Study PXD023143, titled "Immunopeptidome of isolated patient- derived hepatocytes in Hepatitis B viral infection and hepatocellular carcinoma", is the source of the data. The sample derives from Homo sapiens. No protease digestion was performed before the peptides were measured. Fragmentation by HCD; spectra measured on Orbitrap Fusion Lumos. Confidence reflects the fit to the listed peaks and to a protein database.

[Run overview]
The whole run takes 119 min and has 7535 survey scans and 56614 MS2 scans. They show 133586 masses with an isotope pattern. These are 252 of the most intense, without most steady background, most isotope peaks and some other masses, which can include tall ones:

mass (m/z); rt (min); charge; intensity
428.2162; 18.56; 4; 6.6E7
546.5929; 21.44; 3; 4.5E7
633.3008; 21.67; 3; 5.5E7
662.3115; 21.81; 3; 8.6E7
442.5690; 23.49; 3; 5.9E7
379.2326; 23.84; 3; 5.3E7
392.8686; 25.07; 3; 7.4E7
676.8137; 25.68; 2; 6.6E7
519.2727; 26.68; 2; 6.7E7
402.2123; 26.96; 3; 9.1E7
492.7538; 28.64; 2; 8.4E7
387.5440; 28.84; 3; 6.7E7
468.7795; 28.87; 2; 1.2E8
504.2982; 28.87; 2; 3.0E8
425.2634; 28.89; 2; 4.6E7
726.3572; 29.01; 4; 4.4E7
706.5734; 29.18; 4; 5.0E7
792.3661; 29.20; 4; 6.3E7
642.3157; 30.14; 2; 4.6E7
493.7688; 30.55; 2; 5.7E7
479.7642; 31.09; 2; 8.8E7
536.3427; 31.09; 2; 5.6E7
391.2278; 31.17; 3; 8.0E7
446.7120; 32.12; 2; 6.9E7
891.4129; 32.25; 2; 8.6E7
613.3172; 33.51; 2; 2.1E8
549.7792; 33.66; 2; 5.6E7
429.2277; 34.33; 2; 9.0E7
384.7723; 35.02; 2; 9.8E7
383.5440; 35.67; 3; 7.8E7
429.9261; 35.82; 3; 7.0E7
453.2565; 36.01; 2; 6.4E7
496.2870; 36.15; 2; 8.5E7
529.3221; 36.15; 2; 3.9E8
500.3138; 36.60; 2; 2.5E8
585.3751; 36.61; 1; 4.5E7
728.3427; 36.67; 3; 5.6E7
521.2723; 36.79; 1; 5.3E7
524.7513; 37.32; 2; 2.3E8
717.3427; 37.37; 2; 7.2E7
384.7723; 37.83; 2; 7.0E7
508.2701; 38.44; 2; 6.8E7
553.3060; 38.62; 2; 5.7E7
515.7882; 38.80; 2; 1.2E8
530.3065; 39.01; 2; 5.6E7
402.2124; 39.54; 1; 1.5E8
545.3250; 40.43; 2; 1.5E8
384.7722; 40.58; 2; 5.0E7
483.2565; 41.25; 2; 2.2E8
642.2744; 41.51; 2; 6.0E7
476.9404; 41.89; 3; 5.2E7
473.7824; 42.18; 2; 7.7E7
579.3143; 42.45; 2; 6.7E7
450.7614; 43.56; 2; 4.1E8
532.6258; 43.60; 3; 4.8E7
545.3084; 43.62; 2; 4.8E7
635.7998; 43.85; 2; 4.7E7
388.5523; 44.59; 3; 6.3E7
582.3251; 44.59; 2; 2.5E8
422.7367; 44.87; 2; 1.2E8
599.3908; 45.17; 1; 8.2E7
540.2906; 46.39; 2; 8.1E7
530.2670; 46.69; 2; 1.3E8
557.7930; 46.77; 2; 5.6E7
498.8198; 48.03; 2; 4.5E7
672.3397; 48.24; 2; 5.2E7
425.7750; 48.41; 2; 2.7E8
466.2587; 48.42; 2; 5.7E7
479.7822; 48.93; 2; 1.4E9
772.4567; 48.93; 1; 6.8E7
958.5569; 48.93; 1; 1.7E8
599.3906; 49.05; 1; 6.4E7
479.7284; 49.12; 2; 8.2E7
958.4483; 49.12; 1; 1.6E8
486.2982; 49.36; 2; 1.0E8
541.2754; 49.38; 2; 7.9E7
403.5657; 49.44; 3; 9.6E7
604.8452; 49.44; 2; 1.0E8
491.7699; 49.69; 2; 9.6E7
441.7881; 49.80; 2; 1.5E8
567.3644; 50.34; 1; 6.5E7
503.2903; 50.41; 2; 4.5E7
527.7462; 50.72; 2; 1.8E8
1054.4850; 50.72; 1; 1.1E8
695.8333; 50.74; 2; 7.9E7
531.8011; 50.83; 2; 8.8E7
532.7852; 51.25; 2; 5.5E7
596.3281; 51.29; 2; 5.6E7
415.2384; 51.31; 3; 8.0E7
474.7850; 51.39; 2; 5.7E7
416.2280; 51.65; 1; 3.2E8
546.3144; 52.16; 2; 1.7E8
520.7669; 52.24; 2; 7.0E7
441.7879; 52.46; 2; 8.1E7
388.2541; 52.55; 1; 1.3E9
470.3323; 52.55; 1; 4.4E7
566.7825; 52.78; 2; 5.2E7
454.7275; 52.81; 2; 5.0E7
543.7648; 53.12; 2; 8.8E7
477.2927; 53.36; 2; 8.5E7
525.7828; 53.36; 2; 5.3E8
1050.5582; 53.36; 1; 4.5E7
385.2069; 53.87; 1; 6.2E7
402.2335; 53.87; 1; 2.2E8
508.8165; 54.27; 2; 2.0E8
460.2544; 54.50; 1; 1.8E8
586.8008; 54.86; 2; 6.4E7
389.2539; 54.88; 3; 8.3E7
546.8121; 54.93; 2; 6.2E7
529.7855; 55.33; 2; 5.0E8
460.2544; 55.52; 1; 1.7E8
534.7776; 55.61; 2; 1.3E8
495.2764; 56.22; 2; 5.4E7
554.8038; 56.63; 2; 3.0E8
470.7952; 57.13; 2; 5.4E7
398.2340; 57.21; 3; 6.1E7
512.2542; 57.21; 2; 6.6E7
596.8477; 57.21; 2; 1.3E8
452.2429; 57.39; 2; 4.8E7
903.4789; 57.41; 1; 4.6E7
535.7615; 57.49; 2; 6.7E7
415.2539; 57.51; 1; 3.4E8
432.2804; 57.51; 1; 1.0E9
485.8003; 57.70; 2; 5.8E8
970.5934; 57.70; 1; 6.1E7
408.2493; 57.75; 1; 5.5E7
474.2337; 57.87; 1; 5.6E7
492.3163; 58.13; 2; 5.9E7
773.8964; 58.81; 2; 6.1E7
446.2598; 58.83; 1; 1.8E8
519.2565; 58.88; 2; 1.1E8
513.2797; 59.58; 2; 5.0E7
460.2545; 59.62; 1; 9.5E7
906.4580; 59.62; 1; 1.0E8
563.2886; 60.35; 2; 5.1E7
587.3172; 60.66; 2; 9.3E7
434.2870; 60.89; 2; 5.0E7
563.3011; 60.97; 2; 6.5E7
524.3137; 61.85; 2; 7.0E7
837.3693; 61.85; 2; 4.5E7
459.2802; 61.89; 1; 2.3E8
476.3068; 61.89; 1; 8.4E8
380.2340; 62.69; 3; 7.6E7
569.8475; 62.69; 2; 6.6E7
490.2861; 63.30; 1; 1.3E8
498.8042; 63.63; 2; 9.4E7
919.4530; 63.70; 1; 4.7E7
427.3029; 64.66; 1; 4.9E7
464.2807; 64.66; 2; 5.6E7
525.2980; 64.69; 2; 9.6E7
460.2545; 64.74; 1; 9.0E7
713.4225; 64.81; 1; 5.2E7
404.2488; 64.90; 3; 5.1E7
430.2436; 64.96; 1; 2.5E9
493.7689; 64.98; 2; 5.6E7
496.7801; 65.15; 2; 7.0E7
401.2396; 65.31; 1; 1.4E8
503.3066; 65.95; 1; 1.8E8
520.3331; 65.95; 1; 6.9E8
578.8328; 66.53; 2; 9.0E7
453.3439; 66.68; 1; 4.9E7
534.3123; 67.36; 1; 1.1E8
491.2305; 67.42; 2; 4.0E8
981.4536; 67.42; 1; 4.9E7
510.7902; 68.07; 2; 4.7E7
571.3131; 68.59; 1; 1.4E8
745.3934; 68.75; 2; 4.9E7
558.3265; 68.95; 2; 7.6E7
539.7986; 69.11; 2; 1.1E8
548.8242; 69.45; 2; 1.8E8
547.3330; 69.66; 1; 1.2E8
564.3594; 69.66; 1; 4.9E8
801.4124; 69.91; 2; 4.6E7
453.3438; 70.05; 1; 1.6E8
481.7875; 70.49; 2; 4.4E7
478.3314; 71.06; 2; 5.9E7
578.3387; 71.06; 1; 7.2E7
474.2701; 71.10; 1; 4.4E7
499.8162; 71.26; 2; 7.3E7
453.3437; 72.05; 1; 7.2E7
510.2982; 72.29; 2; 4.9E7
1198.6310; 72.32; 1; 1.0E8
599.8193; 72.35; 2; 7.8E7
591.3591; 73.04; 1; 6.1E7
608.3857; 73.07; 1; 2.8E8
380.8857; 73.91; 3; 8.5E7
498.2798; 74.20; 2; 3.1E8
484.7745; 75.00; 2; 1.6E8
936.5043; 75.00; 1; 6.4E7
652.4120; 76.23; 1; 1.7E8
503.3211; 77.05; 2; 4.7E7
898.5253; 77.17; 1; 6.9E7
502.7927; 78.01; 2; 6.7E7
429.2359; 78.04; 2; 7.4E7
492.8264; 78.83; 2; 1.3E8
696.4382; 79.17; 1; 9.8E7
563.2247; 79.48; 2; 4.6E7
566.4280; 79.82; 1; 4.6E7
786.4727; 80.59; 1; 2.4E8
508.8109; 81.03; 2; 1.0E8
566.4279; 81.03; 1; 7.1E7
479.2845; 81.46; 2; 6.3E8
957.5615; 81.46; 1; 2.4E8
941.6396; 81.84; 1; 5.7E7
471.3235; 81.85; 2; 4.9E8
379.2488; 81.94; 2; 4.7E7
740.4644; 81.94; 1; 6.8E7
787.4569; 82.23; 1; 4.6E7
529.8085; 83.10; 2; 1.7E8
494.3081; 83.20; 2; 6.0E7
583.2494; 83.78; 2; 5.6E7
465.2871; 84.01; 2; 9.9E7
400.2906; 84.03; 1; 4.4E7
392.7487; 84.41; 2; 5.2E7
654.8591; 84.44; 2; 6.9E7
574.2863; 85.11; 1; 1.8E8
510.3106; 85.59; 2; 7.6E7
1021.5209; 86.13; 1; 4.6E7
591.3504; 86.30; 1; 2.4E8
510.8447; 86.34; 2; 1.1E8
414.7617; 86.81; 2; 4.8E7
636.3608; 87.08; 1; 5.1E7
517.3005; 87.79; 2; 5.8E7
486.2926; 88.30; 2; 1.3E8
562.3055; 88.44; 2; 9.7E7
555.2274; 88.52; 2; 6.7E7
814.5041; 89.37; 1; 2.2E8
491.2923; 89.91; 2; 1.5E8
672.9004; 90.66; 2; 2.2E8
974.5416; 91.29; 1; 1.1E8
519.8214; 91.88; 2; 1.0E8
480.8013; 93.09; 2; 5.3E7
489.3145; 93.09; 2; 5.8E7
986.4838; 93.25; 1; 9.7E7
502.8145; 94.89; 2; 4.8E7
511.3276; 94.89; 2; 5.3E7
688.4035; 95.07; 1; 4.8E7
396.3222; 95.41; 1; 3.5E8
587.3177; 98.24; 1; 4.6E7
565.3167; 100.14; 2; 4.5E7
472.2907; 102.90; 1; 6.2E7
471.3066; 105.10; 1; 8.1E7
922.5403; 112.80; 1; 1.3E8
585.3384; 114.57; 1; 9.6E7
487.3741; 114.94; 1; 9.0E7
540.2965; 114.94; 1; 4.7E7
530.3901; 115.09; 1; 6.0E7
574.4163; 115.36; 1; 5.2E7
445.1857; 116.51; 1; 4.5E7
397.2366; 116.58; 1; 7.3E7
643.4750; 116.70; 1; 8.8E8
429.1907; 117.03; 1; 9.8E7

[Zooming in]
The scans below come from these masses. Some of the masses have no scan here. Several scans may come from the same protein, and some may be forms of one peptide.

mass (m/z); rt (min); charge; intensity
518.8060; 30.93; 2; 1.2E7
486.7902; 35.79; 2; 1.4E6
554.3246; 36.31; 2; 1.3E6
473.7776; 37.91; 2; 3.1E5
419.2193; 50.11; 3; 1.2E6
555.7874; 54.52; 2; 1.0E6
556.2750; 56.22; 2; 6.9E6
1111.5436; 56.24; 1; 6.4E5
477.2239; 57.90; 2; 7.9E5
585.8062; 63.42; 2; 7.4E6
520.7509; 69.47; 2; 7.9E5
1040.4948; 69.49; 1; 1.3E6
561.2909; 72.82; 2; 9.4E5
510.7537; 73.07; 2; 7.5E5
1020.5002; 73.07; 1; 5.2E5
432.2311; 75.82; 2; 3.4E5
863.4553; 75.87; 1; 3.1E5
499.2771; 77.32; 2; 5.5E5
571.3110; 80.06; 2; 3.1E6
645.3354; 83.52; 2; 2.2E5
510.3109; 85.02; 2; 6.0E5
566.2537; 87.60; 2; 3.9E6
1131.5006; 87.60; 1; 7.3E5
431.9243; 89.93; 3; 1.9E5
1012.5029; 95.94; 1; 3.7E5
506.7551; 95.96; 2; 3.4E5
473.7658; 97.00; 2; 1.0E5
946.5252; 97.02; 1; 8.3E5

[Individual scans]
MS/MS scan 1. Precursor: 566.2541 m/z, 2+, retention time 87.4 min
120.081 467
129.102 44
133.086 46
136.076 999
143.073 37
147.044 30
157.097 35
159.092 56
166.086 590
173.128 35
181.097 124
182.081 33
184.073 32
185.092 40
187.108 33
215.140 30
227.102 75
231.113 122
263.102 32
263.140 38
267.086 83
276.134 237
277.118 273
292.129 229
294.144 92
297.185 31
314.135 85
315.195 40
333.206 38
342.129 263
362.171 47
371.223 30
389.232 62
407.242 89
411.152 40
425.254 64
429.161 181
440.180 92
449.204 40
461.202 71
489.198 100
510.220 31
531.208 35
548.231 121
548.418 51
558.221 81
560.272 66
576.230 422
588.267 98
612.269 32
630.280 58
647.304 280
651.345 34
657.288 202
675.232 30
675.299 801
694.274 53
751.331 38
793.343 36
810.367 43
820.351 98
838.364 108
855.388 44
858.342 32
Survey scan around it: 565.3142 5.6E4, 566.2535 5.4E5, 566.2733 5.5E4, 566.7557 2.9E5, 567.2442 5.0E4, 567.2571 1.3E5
Suggested sequence: SPEDFVYQF
Assignment confidence: 0.99
Interpreted peaks: 120.081 (immonium F), 136.076 (immonium Y), 157.097 (a2), 166.086 (y1), 185.092 (b2), 227.102 (int(PE)), 263.102 (int(DF)), 263.140 (int(VY)), 276.134 (y2-18), 277.118 (y2-17), 292.129 (int(YQ)), 294.144 (y2), 314.135 (b3), 342.129 (int(PED)), 362.171 (int(DFV)), 411.152 (b4-18), 429.161 (b4), 440.180 (y3-17), 489.198 (int(PEDF)), 548.231 (a5), 558.221 (b5-18), 576.230 (b5), 588.267 (int(PEDFV)), 647.304 (a6), 657.288 (b6-18), 675.299 (b6), 751.331 (int(PEDFVY)), 810.367 (a7), 820.351 (b7-18), 838.364 (b7)

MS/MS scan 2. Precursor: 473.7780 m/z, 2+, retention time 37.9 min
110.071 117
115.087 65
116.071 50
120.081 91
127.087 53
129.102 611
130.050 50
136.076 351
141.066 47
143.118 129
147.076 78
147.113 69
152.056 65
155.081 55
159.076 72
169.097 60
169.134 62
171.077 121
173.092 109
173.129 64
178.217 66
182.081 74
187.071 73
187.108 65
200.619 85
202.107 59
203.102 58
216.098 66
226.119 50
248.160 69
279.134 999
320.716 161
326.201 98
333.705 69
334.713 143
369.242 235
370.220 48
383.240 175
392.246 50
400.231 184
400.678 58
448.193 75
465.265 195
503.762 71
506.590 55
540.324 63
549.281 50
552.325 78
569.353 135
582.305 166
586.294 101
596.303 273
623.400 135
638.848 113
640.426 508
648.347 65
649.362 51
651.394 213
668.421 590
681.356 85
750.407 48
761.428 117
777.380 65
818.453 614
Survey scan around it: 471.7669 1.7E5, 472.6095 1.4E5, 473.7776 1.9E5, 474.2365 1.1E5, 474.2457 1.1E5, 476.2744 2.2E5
Suggested sequence: KGIRNVPY
Assignment confidence: 0.99
Interpreted peaks: 136.076 (immonium Y), 169.097 (b2-17), 182.081 (y1), 279.134 (y2), 326.201 (b6-17^2), 334.713 (b6^2), 370.220 (int(RNV)), 383.240 (b7^2), 465.265 (parent-17^2), 552.325 (b5-17), 569.353 (b5), 640.426 (a6), 648.347 (y5), 651.394 (b6-17), 668.421 (b6), 761.428 (y6), 818.453 (y7)

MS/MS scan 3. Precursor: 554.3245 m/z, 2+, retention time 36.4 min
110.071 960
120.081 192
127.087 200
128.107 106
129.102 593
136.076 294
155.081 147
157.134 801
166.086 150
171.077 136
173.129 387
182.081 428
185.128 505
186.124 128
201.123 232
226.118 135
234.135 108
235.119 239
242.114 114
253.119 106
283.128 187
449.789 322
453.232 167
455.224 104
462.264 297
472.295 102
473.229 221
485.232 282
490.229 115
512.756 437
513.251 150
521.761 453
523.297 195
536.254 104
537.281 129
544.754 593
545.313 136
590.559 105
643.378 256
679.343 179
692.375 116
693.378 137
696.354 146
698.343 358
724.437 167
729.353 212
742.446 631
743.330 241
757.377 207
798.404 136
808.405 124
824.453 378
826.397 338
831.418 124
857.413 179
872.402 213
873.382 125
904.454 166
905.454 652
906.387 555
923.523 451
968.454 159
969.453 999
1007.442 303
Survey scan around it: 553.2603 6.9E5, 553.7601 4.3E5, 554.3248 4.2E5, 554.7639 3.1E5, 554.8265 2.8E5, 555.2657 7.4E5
Suggested sequence: AIVKEKGTVY
Assignment confidence: 0.90
Interpreted peaks: 136.076 (immonium Y), 157.134 (a2), 182.081 (y1), 185.128 (b2), 462.264 (y8^2), 696.354 (y6), 824.453 (y7), 923.523 (y8)

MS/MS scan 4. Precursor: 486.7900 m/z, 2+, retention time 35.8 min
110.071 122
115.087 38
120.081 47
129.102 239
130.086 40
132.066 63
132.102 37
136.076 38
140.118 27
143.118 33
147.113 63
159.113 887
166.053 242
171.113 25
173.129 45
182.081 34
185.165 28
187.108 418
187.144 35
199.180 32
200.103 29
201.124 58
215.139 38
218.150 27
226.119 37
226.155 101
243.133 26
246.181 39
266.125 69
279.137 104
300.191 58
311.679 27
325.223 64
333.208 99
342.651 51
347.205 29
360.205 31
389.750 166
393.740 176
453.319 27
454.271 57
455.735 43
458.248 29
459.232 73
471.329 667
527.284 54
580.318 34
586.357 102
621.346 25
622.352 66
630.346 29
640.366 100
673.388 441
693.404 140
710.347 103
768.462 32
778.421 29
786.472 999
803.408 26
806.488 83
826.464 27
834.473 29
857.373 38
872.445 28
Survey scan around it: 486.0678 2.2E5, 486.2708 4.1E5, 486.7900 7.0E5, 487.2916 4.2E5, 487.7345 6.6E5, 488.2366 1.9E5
Suggested sequence: SVLSDPKVK
Assignment confidence: 0.99
Interpreted peaks: 129.102 (y1-18), 130.086 (y1-17), 147.113 (y1), 159.113 (a2), 173.129 (int(LS-28)), 187.108 (b2), 201.124 (int(LS)), 226.155 (int(PK)), 246.181 (y2), 300.191 (b3), 325.223 (int(PKV)), 393.740 (y7^2), 453.319 (y4-18), 471.329 (y4), 586.357 (y5), 673.388 (y6), 768.462 (y7-18), 786.472 (y7), 826.464 (b8)
Looks chimeric with: HQKSVLIM[Oxidation], charge 2, m/z 486.27; its peaks: 166.053 (y1), 266.125 (b2), 279.137 (y2), 580.318 (b5), 693.404 (b6), 806.488 (b7), 834.473 (y7)

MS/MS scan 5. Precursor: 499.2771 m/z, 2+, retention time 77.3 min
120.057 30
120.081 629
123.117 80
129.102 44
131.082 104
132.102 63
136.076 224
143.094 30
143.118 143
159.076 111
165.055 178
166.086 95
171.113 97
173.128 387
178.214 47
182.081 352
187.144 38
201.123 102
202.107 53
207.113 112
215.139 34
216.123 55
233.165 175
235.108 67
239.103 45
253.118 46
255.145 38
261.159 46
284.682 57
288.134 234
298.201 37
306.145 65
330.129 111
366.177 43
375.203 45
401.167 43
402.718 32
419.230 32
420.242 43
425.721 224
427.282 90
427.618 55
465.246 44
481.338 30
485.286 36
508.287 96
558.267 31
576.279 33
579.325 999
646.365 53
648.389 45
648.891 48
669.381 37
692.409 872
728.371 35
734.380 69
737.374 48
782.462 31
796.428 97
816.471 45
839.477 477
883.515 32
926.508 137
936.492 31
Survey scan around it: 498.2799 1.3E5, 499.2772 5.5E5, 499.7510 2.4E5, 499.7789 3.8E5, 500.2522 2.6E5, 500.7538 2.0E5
Suggested sequence: ASFLARLGY
Assignment confidence: 0.99
Interpreted peaks: 120.081 (immonium F), 131.082 (a2), 136.076 (immonium Y), 143.118 (int(LG-28)), 159.076 (b2), 171.113 (int(LG)), 182.081 (y1), 207.113 (int(SF-28)), 233.165 (int(FL-28)), 235.108 (int(SF)), 239.103 (y2), 261.159 (int(FL)), 288.134 (b3-18), 306.145 (b3), 419.230 (b4), 420.242 (y7^2), 508.287 (y4), 579.325 (y5), 646.365 (b6), 692.409 (y6), 816.471 (b8), 839.477 (y7), 926.508 (y8)

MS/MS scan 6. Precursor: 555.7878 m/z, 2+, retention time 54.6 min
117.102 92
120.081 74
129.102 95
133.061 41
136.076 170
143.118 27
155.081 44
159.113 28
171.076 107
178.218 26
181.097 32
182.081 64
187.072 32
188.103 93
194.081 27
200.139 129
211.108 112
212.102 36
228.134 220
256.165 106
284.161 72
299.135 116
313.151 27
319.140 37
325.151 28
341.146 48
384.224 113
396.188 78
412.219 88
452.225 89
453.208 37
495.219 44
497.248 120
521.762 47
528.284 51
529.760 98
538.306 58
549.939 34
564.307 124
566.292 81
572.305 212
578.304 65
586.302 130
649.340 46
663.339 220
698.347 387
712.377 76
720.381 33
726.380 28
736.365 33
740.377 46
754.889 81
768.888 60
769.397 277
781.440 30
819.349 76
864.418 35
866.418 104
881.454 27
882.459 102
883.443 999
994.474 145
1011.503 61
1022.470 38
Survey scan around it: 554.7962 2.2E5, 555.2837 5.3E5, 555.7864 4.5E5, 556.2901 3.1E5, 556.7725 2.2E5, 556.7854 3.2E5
Suggested sequence: VQNGFIRNY
Assignment confidence: 0.99
Interpreted peaks: 120.081 (immonium F), 136.076 (immonium Y), 182.081 (y1), 200.139 (a2), 211.108 (b2-17), 228.134 (b2), 319.140 (int(NGF)), 325.151 (b3-17), 452.225 (y3), 712.377 (y5), 769.397 (y6), 866.418 (y7-17), 883.443 (y7), 994.474 (y8-17), 1011.503 (y8)

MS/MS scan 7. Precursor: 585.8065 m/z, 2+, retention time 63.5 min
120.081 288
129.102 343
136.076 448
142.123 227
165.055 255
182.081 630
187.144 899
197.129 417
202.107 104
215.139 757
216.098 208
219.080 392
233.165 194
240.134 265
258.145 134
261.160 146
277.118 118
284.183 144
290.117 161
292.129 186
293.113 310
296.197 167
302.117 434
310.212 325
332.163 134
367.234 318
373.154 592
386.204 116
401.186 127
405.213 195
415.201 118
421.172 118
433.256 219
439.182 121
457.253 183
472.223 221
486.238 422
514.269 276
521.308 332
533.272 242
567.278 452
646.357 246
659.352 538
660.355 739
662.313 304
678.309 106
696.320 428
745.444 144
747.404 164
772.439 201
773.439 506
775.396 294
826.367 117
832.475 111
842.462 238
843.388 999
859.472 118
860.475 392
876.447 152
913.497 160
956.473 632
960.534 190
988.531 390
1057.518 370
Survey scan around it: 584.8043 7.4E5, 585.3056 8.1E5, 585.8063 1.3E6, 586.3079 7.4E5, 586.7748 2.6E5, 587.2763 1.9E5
Suggested sequence: ITIFEKQEY
Assignment confidence: 0.99
Interpreted peaks: 120.081 (immonium F), 136.076 (immonium Y), 182.081 (y1), 187.144 (a2), 197.129 (b2-18), 215.139 (b2), 233.165 (int(IF-28)), 240.134 (int(EK-18)), 258.145 (int(EK)), 261.160 (int(IF)), 277.118 (int(FE)), 293.113 (y2-18), 310.212 (b3-18), 386.204 (int(EKQ)), 405.213 (int(FEK)), 421.172 (y3-18), 439.182 (y3), 533.272 (int(FEKQ)), 567.278 (y4), 678.309 (y5-18), 696.320 (y5), 826.367 (y6-17), 843.388 (y6), 956.473 (y7), 1057.518 (y8)
Looks chimeric with: RLYPELSQY, charge 2, m/z 584.80; its peaks: 433.256 (b3), 659.352 (b5), 772.439 (b6), 859.472 (b7)

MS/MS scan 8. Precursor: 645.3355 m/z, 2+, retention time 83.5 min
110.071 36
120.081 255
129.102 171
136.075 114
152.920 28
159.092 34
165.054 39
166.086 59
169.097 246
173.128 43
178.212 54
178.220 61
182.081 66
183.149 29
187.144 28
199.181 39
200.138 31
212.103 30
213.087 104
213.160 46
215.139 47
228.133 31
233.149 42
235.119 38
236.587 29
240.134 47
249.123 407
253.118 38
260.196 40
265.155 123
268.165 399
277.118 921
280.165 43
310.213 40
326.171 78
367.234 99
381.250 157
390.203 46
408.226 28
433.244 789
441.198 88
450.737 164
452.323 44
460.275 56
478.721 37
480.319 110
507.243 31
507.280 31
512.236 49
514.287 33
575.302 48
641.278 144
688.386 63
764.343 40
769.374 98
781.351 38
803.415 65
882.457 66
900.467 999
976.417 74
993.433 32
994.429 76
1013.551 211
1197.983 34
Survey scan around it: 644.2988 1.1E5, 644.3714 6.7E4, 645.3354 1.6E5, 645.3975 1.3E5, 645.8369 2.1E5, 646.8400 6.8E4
Suggested sequence: FEIPDIDAEKL
Assignment confidence: 0.99
Interpreted peaks: 120.081 (immonium F), 213.087 (int(PD)), 249.123 (a2), 260.196 (y2), 277.118 (b2), 326.171 (int(IPD)), 390.203 (b3), 441.198 (int(PDID)), 450.737 (y8^2), 460.275 (y4), 507.280 (y9^2), 512.236 (int(PDIDA)), 575.302 (y5), 641.278 (int(PDIDAE)), 688.386 (y6), 803.415 (y7), 882.457 (y8-18), 900.467 (y8), 1013.551 (y9)

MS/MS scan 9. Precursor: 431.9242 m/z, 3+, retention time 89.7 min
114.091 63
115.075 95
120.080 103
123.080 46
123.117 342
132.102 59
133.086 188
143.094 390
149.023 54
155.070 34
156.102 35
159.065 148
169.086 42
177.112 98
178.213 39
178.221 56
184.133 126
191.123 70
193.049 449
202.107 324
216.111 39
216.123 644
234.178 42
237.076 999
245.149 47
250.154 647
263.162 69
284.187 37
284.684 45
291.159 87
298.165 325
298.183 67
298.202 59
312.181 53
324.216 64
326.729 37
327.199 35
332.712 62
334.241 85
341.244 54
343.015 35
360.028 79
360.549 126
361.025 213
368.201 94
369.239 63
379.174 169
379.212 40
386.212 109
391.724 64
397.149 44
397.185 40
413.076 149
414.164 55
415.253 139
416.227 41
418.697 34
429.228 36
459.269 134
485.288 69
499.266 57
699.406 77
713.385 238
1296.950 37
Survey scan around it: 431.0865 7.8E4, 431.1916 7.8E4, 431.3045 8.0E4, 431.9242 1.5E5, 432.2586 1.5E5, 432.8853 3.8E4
Suggested sequence: none found

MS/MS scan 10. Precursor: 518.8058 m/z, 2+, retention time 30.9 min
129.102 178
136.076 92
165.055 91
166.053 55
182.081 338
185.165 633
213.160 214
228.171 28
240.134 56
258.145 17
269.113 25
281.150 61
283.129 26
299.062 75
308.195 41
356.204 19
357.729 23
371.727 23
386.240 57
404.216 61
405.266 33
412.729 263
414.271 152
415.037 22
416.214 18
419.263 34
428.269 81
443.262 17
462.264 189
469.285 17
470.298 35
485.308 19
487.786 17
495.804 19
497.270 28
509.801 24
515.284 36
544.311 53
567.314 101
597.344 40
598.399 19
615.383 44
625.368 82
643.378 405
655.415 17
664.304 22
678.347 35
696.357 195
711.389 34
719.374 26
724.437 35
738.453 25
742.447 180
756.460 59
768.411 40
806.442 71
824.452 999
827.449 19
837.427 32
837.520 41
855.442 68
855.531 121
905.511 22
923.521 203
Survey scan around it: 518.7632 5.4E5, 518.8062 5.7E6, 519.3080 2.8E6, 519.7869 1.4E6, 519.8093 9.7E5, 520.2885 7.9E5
Compared with scan 3, this peptide measures about 71.04 Da lighter. Recurring here: that scan's y1, y6, y7, y8 and y8^2.
Suggested sequence: IVKEKGTVY
Assignment confidence: 0.99
Interpreted peaks: 136.076 (immonium Y), 182.081 (y1), 185.165 (a2), 213.160 (b2), 228.171 (int(VK)), 240.134 (int(KE-18)), 258.145 (int(KE)), 281.150 (y2), 386.240 (int(KEK)), 404.216 (y7-17^2), 412.729 (y7^2), 416.214 (int(EKGT)), 419.263 (b8-18^2), 428.269 (b8^2), 443.262 (int(KEKG)), 462.264 (y8^2), 470.298 (b4), 485.308 (int(VKEK)), 509.801 (parent-18^2), 567.314 (y5), 598.399 (b5), 655.415 (b6), 678.347 (y6-18), 696.357 (y6), 738.453 (b7-18), 756.460 (b7), 806.442 (y7-18), 824.452 (y7), 837.520 (b8-18), 855.531 (b8), 905.511 (y8-18), 923.521 (y8)

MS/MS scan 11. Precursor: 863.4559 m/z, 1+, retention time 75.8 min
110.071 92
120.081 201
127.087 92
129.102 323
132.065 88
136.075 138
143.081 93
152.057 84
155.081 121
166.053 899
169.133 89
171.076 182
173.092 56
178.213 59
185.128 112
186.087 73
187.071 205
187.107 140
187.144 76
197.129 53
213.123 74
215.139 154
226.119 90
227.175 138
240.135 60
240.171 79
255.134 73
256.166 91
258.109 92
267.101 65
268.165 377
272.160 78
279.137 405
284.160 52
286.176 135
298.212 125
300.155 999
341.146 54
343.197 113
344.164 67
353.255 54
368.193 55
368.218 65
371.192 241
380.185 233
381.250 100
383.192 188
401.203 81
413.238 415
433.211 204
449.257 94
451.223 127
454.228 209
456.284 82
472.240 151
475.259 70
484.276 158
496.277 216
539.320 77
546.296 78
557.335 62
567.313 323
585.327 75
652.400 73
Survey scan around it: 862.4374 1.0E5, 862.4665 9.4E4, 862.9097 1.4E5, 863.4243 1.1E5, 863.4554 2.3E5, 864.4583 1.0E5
Suggested sequence: DAILATLM[Oxidation]
Assignment confidence: 0.99
Interpreted peaks: 155.081 (int(AT-18)), 166.053 (y1), 173.092 (int(AT)), 185.128 (int(AI)), 187.071 (b2), 215.139 (y2-64), 227.175 (int(IL)), 268.165 (int(LAT-18)), 272.160 (a3), 279.137 (y2), 286.176 (int(LAT)), 298.212 (int(AIL)), 300.155 (b3), 380.185 (y3), 413.238 (b4), 433.211 (y4-18), 451.223 (y4), 456.284 (a5), 484.276 (b5), 546.296 (y5-18), 567.313 (b6-18), 585.327 (b6)

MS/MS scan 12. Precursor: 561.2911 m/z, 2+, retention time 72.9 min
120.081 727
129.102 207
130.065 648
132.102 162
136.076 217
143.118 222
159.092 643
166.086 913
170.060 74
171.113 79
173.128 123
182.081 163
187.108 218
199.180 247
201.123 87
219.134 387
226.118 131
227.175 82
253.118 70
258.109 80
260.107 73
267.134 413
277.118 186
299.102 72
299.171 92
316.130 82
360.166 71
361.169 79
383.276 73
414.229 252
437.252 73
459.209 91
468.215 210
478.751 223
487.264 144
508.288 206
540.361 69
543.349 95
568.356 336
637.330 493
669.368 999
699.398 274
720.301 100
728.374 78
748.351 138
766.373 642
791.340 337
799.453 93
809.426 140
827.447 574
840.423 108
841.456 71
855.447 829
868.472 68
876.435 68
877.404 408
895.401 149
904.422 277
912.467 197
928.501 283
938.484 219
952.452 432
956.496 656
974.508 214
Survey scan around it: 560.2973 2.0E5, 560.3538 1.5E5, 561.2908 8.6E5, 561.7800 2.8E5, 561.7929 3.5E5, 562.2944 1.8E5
Suggested sequence: LIRNGDWTF
Assignment confidence: 0.99
Interpreted peaks: 120.081 (immonium F), 159.092 (immonium W), 166.086 (y1), 199.180 (a2), 227.175 (b2), 267.134 (y2), 383.276 (b3), 478.751 (b8^2), 669.368 (b6), 827.447 (a7), 855.447 (b7), 895.401 (y7), 928.501 (a8), 938.484 (b8-18), 956.496 (b8)
Looks chimeric with: GLWEEAYRV, charge 2, m/z 561.78; its peaks: 171.113 (b2), 437.252 (y3), 508.288 (y4), 637.330 (y5), 766.373 (y6), 952.452 (y7)

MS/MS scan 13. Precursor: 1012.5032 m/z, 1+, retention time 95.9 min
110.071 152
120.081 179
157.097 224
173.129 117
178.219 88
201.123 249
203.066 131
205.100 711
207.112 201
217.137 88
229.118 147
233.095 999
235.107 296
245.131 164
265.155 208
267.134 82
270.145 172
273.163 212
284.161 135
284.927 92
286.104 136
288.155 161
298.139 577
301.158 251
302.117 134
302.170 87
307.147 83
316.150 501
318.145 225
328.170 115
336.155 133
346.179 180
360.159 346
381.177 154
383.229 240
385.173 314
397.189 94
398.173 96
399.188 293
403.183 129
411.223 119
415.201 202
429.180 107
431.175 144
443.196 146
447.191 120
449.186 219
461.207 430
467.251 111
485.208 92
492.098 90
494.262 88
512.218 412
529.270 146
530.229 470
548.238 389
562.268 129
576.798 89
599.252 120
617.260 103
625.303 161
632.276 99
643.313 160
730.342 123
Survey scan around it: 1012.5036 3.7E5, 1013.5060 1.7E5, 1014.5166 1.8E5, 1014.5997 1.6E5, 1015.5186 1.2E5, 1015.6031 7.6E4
Suggested sequence: TMLDSLSFV
Assignment confidence: 0.98
Interpreted peaks: 120.081 (immonium F), 205.100 (a2), 233.095 (b2), 265.155 (y2), 270.145 (int(SLS-18)), 288.155 (int(SLS)), 298.139 (int(LDS-18)), 316.150 (int(LDS)), 346.179 (b3), 360.159 (int(MLD)), 403.183 (int(DSLS)), 443.196 (b4-18), 447.191 (int(MLDS)), 461.207 (b4), 530.229 (b5-18), 548.238 (b5), 643.313 (b6-18), 730.342 (b7-18)

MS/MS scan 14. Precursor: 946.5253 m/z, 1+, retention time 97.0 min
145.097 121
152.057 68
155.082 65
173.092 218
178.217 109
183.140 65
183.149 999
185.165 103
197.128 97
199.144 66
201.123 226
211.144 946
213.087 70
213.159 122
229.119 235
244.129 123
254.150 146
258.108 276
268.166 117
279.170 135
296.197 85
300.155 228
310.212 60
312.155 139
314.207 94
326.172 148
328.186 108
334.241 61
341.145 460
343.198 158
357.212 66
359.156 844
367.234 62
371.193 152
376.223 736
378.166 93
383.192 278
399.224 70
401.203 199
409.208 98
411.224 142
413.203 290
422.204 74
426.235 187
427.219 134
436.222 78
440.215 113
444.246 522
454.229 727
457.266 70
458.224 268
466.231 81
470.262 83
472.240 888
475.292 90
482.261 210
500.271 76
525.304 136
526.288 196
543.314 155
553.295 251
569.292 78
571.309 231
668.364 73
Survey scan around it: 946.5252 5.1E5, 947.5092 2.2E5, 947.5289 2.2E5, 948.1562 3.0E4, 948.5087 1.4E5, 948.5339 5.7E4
Suggested sequence: TAADLVPIF
Assignment confidence: 0.99
Interpreted peaks: 145.097 (a2), 173.092 (b2), 244.129 (b3), 258.108 (int(AAD)), 279.170 (y2), 300.155 (int(ADL)), 310.212 (int(LVP)), 328.186 (int(DLV)), 341.145 (b4-18), 359.156 (b4), 371.193 (int(AADL)), 376.223 (y3), 399.224 (int(ADLV)), 444.246 (a5), 454.229 (b5-18), 472.240 (b5), 475.292 (y4), 543.314 (a6), 553.295 (b6-18), 571.309 (b6), 668.364 (b7)

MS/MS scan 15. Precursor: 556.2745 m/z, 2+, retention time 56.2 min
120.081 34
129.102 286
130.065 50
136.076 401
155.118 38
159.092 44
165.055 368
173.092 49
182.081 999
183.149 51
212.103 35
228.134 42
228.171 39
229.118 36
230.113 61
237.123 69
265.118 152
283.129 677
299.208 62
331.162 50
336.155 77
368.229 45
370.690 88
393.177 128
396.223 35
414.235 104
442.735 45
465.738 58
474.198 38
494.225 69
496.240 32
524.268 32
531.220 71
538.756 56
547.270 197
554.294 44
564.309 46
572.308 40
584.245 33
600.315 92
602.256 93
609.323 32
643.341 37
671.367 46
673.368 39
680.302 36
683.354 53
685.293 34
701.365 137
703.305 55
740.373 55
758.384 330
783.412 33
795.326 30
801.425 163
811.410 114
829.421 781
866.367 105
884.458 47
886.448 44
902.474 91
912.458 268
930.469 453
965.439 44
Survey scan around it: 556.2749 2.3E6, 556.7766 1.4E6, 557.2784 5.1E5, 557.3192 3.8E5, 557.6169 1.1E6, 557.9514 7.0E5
Suggested sequence: KVADWTGATY
Assignment confidence: 0.99
Interpreted peaks: 136.076 (immonium Y), 159.092 (immonium W), 173.092 (int(AT)), 182.081 (y1), 212.103 (int(TGA-18)), 228.171 (b2), 230.113 (int(TGA)), 265.118 (y2-18), 283.129 (y2), 299.208 (b3), 331.162 (int(TGAT)), 336.155 (y3-18), 370.690 (b7-18^2), 393.177 (y4-18), 396.223 (b4-18), 414.235 (b4), 465.738 (b9^2), 474.198 (int(ADWT)), 494.225 (y5-18), 547.270 (parent-18^2), 600.315 (b5), 673.368 (a6), 680.302 (y6-18), 683.354 (b6-18), 701.365 (b6), 740.373 (b7-18), 758.384 (b7), 795.326 (y7-18), 801.425 (a8), 811.410 (b8-18), 829.421 (b8), 866.367 (y8-18), 902.474 (a9), 912.458 (b9-18), 930.469 (b9), 965.439 (y9-18)

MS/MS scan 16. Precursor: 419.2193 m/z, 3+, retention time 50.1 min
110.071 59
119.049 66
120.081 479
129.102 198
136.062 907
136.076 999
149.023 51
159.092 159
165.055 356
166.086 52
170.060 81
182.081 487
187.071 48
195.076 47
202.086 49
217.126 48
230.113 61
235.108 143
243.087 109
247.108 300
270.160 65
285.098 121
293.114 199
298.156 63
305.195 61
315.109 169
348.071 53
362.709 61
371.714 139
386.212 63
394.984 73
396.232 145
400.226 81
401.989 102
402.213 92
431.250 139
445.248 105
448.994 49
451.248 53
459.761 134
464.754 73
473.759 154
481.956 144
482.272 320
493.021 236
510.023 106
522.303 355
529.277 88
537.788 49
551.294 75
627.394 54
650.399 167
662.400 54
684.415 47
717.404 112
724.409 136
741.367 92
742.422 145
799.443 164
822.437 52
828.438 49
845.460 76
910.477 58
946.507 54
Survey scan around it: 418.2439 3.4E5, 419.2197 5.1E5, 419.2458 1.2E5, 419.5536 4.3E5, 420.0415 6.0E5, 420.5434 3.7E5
Suggested sequence: TQRKLDFGQY
Assignment confidence: 0.99
Interpreted peaks: 120.081 (immonium F), 136.076 (immonium Y), 182.081 (y1), 230.113 (b2), 293.114 (y2-17), 305.195 (b5-18^2), 362.709 (b6-18^2), 371.714 (b6^2), 386.212 (b3), 445.248 (b7^2), 464.754 (b8-18^2), 473.759 (b8^2), 529.277 (b9-17^2), 537.788 (b9^2), 627.394 (b5), 724.409 (b6-18), 742.422 (b6), 946.507 (b8)

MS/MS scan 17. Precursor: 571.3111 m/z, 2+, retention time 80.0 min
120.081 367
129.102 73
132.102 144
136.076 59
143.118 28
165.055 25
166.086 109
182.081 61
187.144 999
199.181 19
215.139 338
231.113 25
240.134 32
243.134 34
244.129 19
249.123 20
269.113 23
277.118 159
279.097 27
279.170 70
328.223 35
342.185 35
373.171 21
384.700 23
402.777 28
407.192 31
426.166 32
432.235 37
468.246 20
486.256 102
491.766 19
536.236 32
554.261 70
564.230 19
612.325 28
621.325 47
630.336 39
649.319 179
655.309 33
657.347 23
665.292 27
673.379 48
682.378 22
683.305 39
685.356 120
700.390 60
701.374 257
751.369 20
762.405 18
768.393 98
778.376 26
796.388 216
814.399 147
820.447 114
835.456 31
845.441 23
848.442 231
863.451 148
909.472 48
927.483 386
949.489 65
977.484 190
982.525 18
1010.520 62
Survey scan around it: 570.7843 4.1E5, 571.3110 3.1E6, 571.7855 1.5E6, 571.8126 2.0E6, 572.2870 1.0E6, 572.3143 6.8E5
Suggested sequence: TLLEKDYFL
Assignment confidence: 0.99
Interpreted peaks: 120.081 (immonium F), 132.102 (y1), 136.076 (immonium Y), 187.144 (a2), 215.139 (b2), 243.134 (int(LE)), 244.129 (int(KD)), 279.097 (int(DY)), 279.170 (y2), 328.223 (b3), 342.185 (b6-17^2), 373.171 (int(EKD)), 407.192 (int(KDY)), 426.166 (int(DYF)), 486.256 (int(LEKD)), 536.236 (int(EKDY)), 554.261 (int(KDYF)), 682.378 (b6-18), 685.356 (y5), 700.390 (b6), 796.388 (y6-18), 814.399 (y6), 835.456 (a7), 845.441 (b7-18), 863.451 (b7), 909.472 (y7-18), 927.483 (y7), 982.525 (a8), 1010.520 (b8)

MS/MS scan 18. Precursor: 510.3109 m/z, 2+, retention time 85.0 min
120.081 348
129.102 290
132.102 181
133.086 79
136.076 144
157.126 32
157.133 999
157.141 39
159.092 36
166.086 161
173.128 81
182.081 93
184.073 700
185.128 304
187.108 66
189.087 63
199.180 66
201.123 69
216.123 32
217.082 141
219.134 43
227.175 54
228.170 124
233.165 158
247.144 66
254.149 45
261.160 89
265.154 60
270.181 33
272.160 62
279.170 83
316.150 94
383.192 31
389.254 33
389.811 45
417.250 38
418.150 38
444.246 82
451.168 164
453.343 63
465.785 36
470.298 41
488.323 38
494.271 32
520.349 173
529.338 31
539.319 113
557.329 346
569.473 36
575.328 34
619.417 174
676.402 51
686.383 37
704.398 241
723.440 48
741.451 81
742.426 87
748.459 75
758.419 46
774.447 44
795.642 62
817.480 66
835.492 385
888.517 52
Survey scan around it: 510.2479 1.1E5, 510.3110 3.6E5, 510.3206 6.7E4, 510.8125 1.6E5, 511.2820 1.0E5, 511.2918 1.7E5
Suggested sequence: ALSEVKLFI
Assignment confidence: 0.95
Interpreted peaks: 120.081 (immonium F), 132.102 (y1), 157.133 (a2), 173.128 (int(LS-28)), 185.128 (b2), 189.087 (int(SE-28)), 201.123 (int(LS)), 217.082 (int(SE)), 228.170 (int(VK)), 254.149 (b3-18), 261.160 (y2-18), 272.160 (b3), 279.170 (y2), 316.150 (int(SEV)), 383.192 (b4-18), 389.254 (int(KLF)), 444.246 (int(SEVK)), 465.785 (y8-18^2), 470.298 (int(EVKL)), 488.323 (int(VKLF)), 520.349 (y4), 619.417 (y5), 723.440 (b7-18), 741.451 (b7), 748.459 (y6), 817.480 (y7-18), 835.492 (y7), 888.517 (b8)

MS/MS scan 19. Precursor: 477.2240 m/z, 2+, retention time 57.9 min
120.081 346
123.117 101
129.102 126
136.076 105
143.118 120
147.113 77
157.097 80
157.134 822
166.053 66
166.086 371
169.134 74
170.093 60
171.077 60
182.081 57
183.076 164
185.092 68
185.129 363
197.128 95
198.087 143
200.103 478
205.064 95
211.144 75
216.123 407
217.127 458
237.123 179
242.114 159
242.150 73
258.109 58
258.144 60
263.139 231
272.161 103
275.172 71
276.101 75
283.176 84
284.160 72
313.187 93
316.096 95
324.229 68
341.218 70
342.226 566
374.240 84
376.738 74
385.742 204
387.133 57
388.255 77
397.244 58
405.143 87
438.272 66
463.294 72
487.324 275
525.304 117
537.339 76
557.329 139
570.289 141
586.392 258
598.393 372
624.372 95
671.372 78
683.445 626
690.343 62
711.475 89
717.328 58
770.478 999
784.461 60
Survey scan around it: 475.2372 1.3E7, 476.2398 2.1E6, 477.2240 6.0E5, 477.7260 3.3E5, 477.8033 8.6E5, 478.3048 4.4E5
Suggested sequence: AQIAEGM[Oxidation]AF
Assignment confidence: 0.99
Interpreted peaks: 120.081 (immonium F), 166.086 (y1), 183.076 (b2-17), 200.103 (b2), 237.123 (y2), 313.187 (b3), 570.289 (b6), 690.343 (y7-64), 717.328 (b7)

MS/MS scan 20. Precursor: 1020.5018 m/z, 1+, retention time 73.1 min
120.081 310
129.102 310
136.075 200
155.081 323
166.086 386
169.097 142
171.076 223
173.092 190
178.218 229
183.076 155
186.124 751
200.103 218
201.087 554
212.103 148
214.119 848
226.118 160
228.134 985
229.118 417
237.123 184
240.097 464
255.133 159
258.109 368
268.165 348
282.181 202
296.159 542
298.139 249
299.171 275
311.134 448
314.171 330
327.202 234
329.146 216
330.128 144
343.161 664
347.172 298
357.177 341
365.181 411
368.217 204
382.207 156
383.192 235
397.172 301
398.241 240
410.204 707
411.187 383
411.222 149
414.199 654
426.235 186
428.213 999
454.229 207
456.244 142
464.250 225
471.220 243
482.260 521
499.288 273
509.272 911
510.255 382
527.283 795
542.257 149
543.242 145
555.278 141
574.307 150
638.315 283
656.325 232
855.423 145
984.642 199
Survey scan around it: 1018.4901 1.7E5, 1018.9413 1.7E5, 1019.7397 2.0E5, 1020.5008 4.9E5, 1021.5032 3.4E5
Suggested sequence: EAINVEQAF
Assignment confidence: 0.99
Interpreted peaks: 120.081 (immonium F), 166.086 (y1), 173.092 (a2), 201.087 (b2), 237.123 (y2), 299.171 (int(AIN)), 311.134 (int(EQA-18)), 314.171 (b3), 327.202 (int(INV)), 329.146 (int(EQA)), 343.161 (int(NVE)), 347.172 (y3-18), 357.177 (int(VEQ)), 365.181 (y3), 398.241 (int(AINV)), 410.204 (b4-18), 411.187 (b4-17), 428.213 (b4), 456.244 (int(INVE)), 471.220 (int(NVEQ)), 499.288 (a5), 509.272 (b5-18), 510.255 (b5-17), 527.283 (b5), 638.315 (b6-18), 656.325 (b6), 855.423 (b8)

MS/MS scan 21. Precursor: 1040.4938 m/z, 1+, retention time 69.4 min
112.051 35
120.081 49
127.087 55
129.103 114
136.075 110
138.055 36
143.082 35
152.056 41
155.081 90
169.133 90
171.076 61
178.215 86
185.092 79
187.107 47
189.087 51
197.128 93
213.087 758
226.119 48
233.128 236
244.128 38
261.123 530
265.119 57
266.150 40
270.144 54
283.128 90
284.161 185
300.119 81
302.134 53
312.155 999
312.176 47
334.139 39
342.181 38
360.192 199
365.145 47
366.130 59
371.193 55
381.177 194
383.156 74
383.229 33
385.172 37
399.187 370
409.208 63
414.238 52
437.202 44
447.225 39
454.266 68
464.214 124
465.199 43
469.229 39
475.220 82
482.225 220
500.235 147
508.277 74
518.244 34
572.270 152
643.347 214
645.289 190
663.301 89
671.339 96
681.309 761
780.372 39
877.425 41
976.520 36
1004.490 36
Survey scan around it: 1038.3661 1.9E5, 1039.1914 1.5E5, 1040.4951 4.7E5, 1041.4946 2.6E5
Suggested sequence: YPVPDVSTY
Assignment confidence: 0.99
Interpreted peaks: 136.075 (immonium Y), 233.128 (a2), 261.123 (b2), 265.119 (y2-18), 283.128 (y2), 302.134 (int(DVS)), 312.155 (int(VPD)), 360.192 (b3), 399.187 (int(PDVS)), 409.208 (int(PVPD)), 469.229 (y4), 500.235 (int(PDVST)), 508.277 (int(PVPDV)), 572.270 (b5), 643.347 (a6), 663.301 (y6-18), 671.339 (b6), 681.309 (y6), 780.372 (y7), 877.425 (y8)

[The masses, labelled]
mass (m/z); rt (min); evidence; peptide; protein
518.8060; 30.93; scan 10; IVKEKGTVY; FKBP5
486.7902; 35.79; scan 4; SVLSDPKVK; DPYD
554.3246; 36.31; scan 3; AIVKEKGTVY; FKBP5
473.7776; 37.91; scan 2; KGIRNVPY; RPL31
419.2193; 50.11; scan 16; TQRKLDFGQY; CYP8B1
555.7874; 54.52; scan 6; VQNGFIRNY; IL6ST
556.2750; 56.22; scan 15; KVADWTGATY; EIF3D
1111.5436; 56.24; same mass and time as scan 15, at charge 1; KVADWTGATY; EIF3D
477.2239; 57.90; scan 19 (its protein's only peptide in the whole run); AQIAEGM[Oxidation]AF; HCK (or a close relative) (rests on one peptide)
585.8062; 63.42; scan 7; ITIFEKQEY; DPYD
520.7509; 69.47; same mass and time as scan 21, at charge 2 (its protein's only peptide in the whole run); YPVPDVSTY; RBM10 (rests on one peptide)
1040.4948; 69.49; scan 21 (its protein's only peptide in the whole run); YPVPDVSTY; RBM10 (rests on one peptide)
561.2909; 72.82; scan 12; LIRNGDWTF; HLA-DQB1 (or a close relative)
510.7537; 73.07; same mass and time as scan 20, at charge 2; EAINVEQAF; RAB7A
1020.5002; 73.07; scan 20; EAINVEQAF; RAB7A
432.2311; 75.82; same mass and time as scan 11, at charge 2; DAILATLM[Oxidation]; EIF3D
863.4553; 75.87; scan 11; DAILATLM[Oxidation]; EIF3D
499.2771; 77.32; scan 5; ASFLARLGY; DPYD
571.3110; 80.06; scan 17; TLLEKDYFL; PPP4R1
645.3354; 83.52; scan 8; FEIPDIDAEKL; NDUFAB1
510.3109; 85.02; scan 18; ALSEVKLFI; CYP8B1
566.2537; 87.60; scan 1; SPEDFVYQF; HLA-DQB1
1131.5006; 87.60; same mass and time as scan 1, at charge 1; SPEDFVYQF; HLA-DQB1
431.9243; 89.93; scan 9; not assigned; -
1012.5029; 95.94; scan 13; TMLDSLSFV; CYP8B1
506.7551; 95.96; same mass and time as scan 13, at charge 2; TMLDSLSFV; CYP8B1
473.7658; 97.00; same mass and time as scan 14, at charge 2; TAADLVPIF; PPP4R1
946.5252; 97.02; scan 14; TAADLVPIF; PPP4R1

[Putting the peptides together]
- Scans 1 and 12: 2 peptides of HLA class II histocompatibility antigen, DQ beta 1 chain (HLA-DQB1, P01920). These scans cover residues 35-43 and 179-187 of its 261 residues. 1 of the peptides could also come from a close relative.
- Scans 3 and 10: 2 peptides of Peptidyl-prolyl cis-trans isomerase FKBP5 (FKBP5, Q13451). These scans cover residues 269-278 of its 457 residues.
- Scans 4, 5 and 7: 3 peptides of Dihydropyrimidine dehydrogenase [NADP(+)] (DPYD, Q12882). These scans cover residues 203-211, 214-222 and 440-448 of its 1025 residues.
- Scans 11 and 15: 2 peptides of Eukaryotic translation initiation factor 3 subunit D (EIF3D, O15371). These scans cover residues 41-50 and 249-256 of its 548 residues.
- Scans 13, 16 and 18: 3 peptides of 7-alpha-hydroxycholest-4-en-3-one 12-alpha-hydroxylase (CYP8B1, Q9UNU6). These scans cover residues 93-102, 142-150 and 446-454 of its 501 residues.
- Scans 14 and 17: 2 peptides of Serine/threonine-protein phosphatase 4 regulatory subunit 1 (PPP4R1, Q8TF05). These scans cover residues 699-707 and 892-900 of its 950 residues.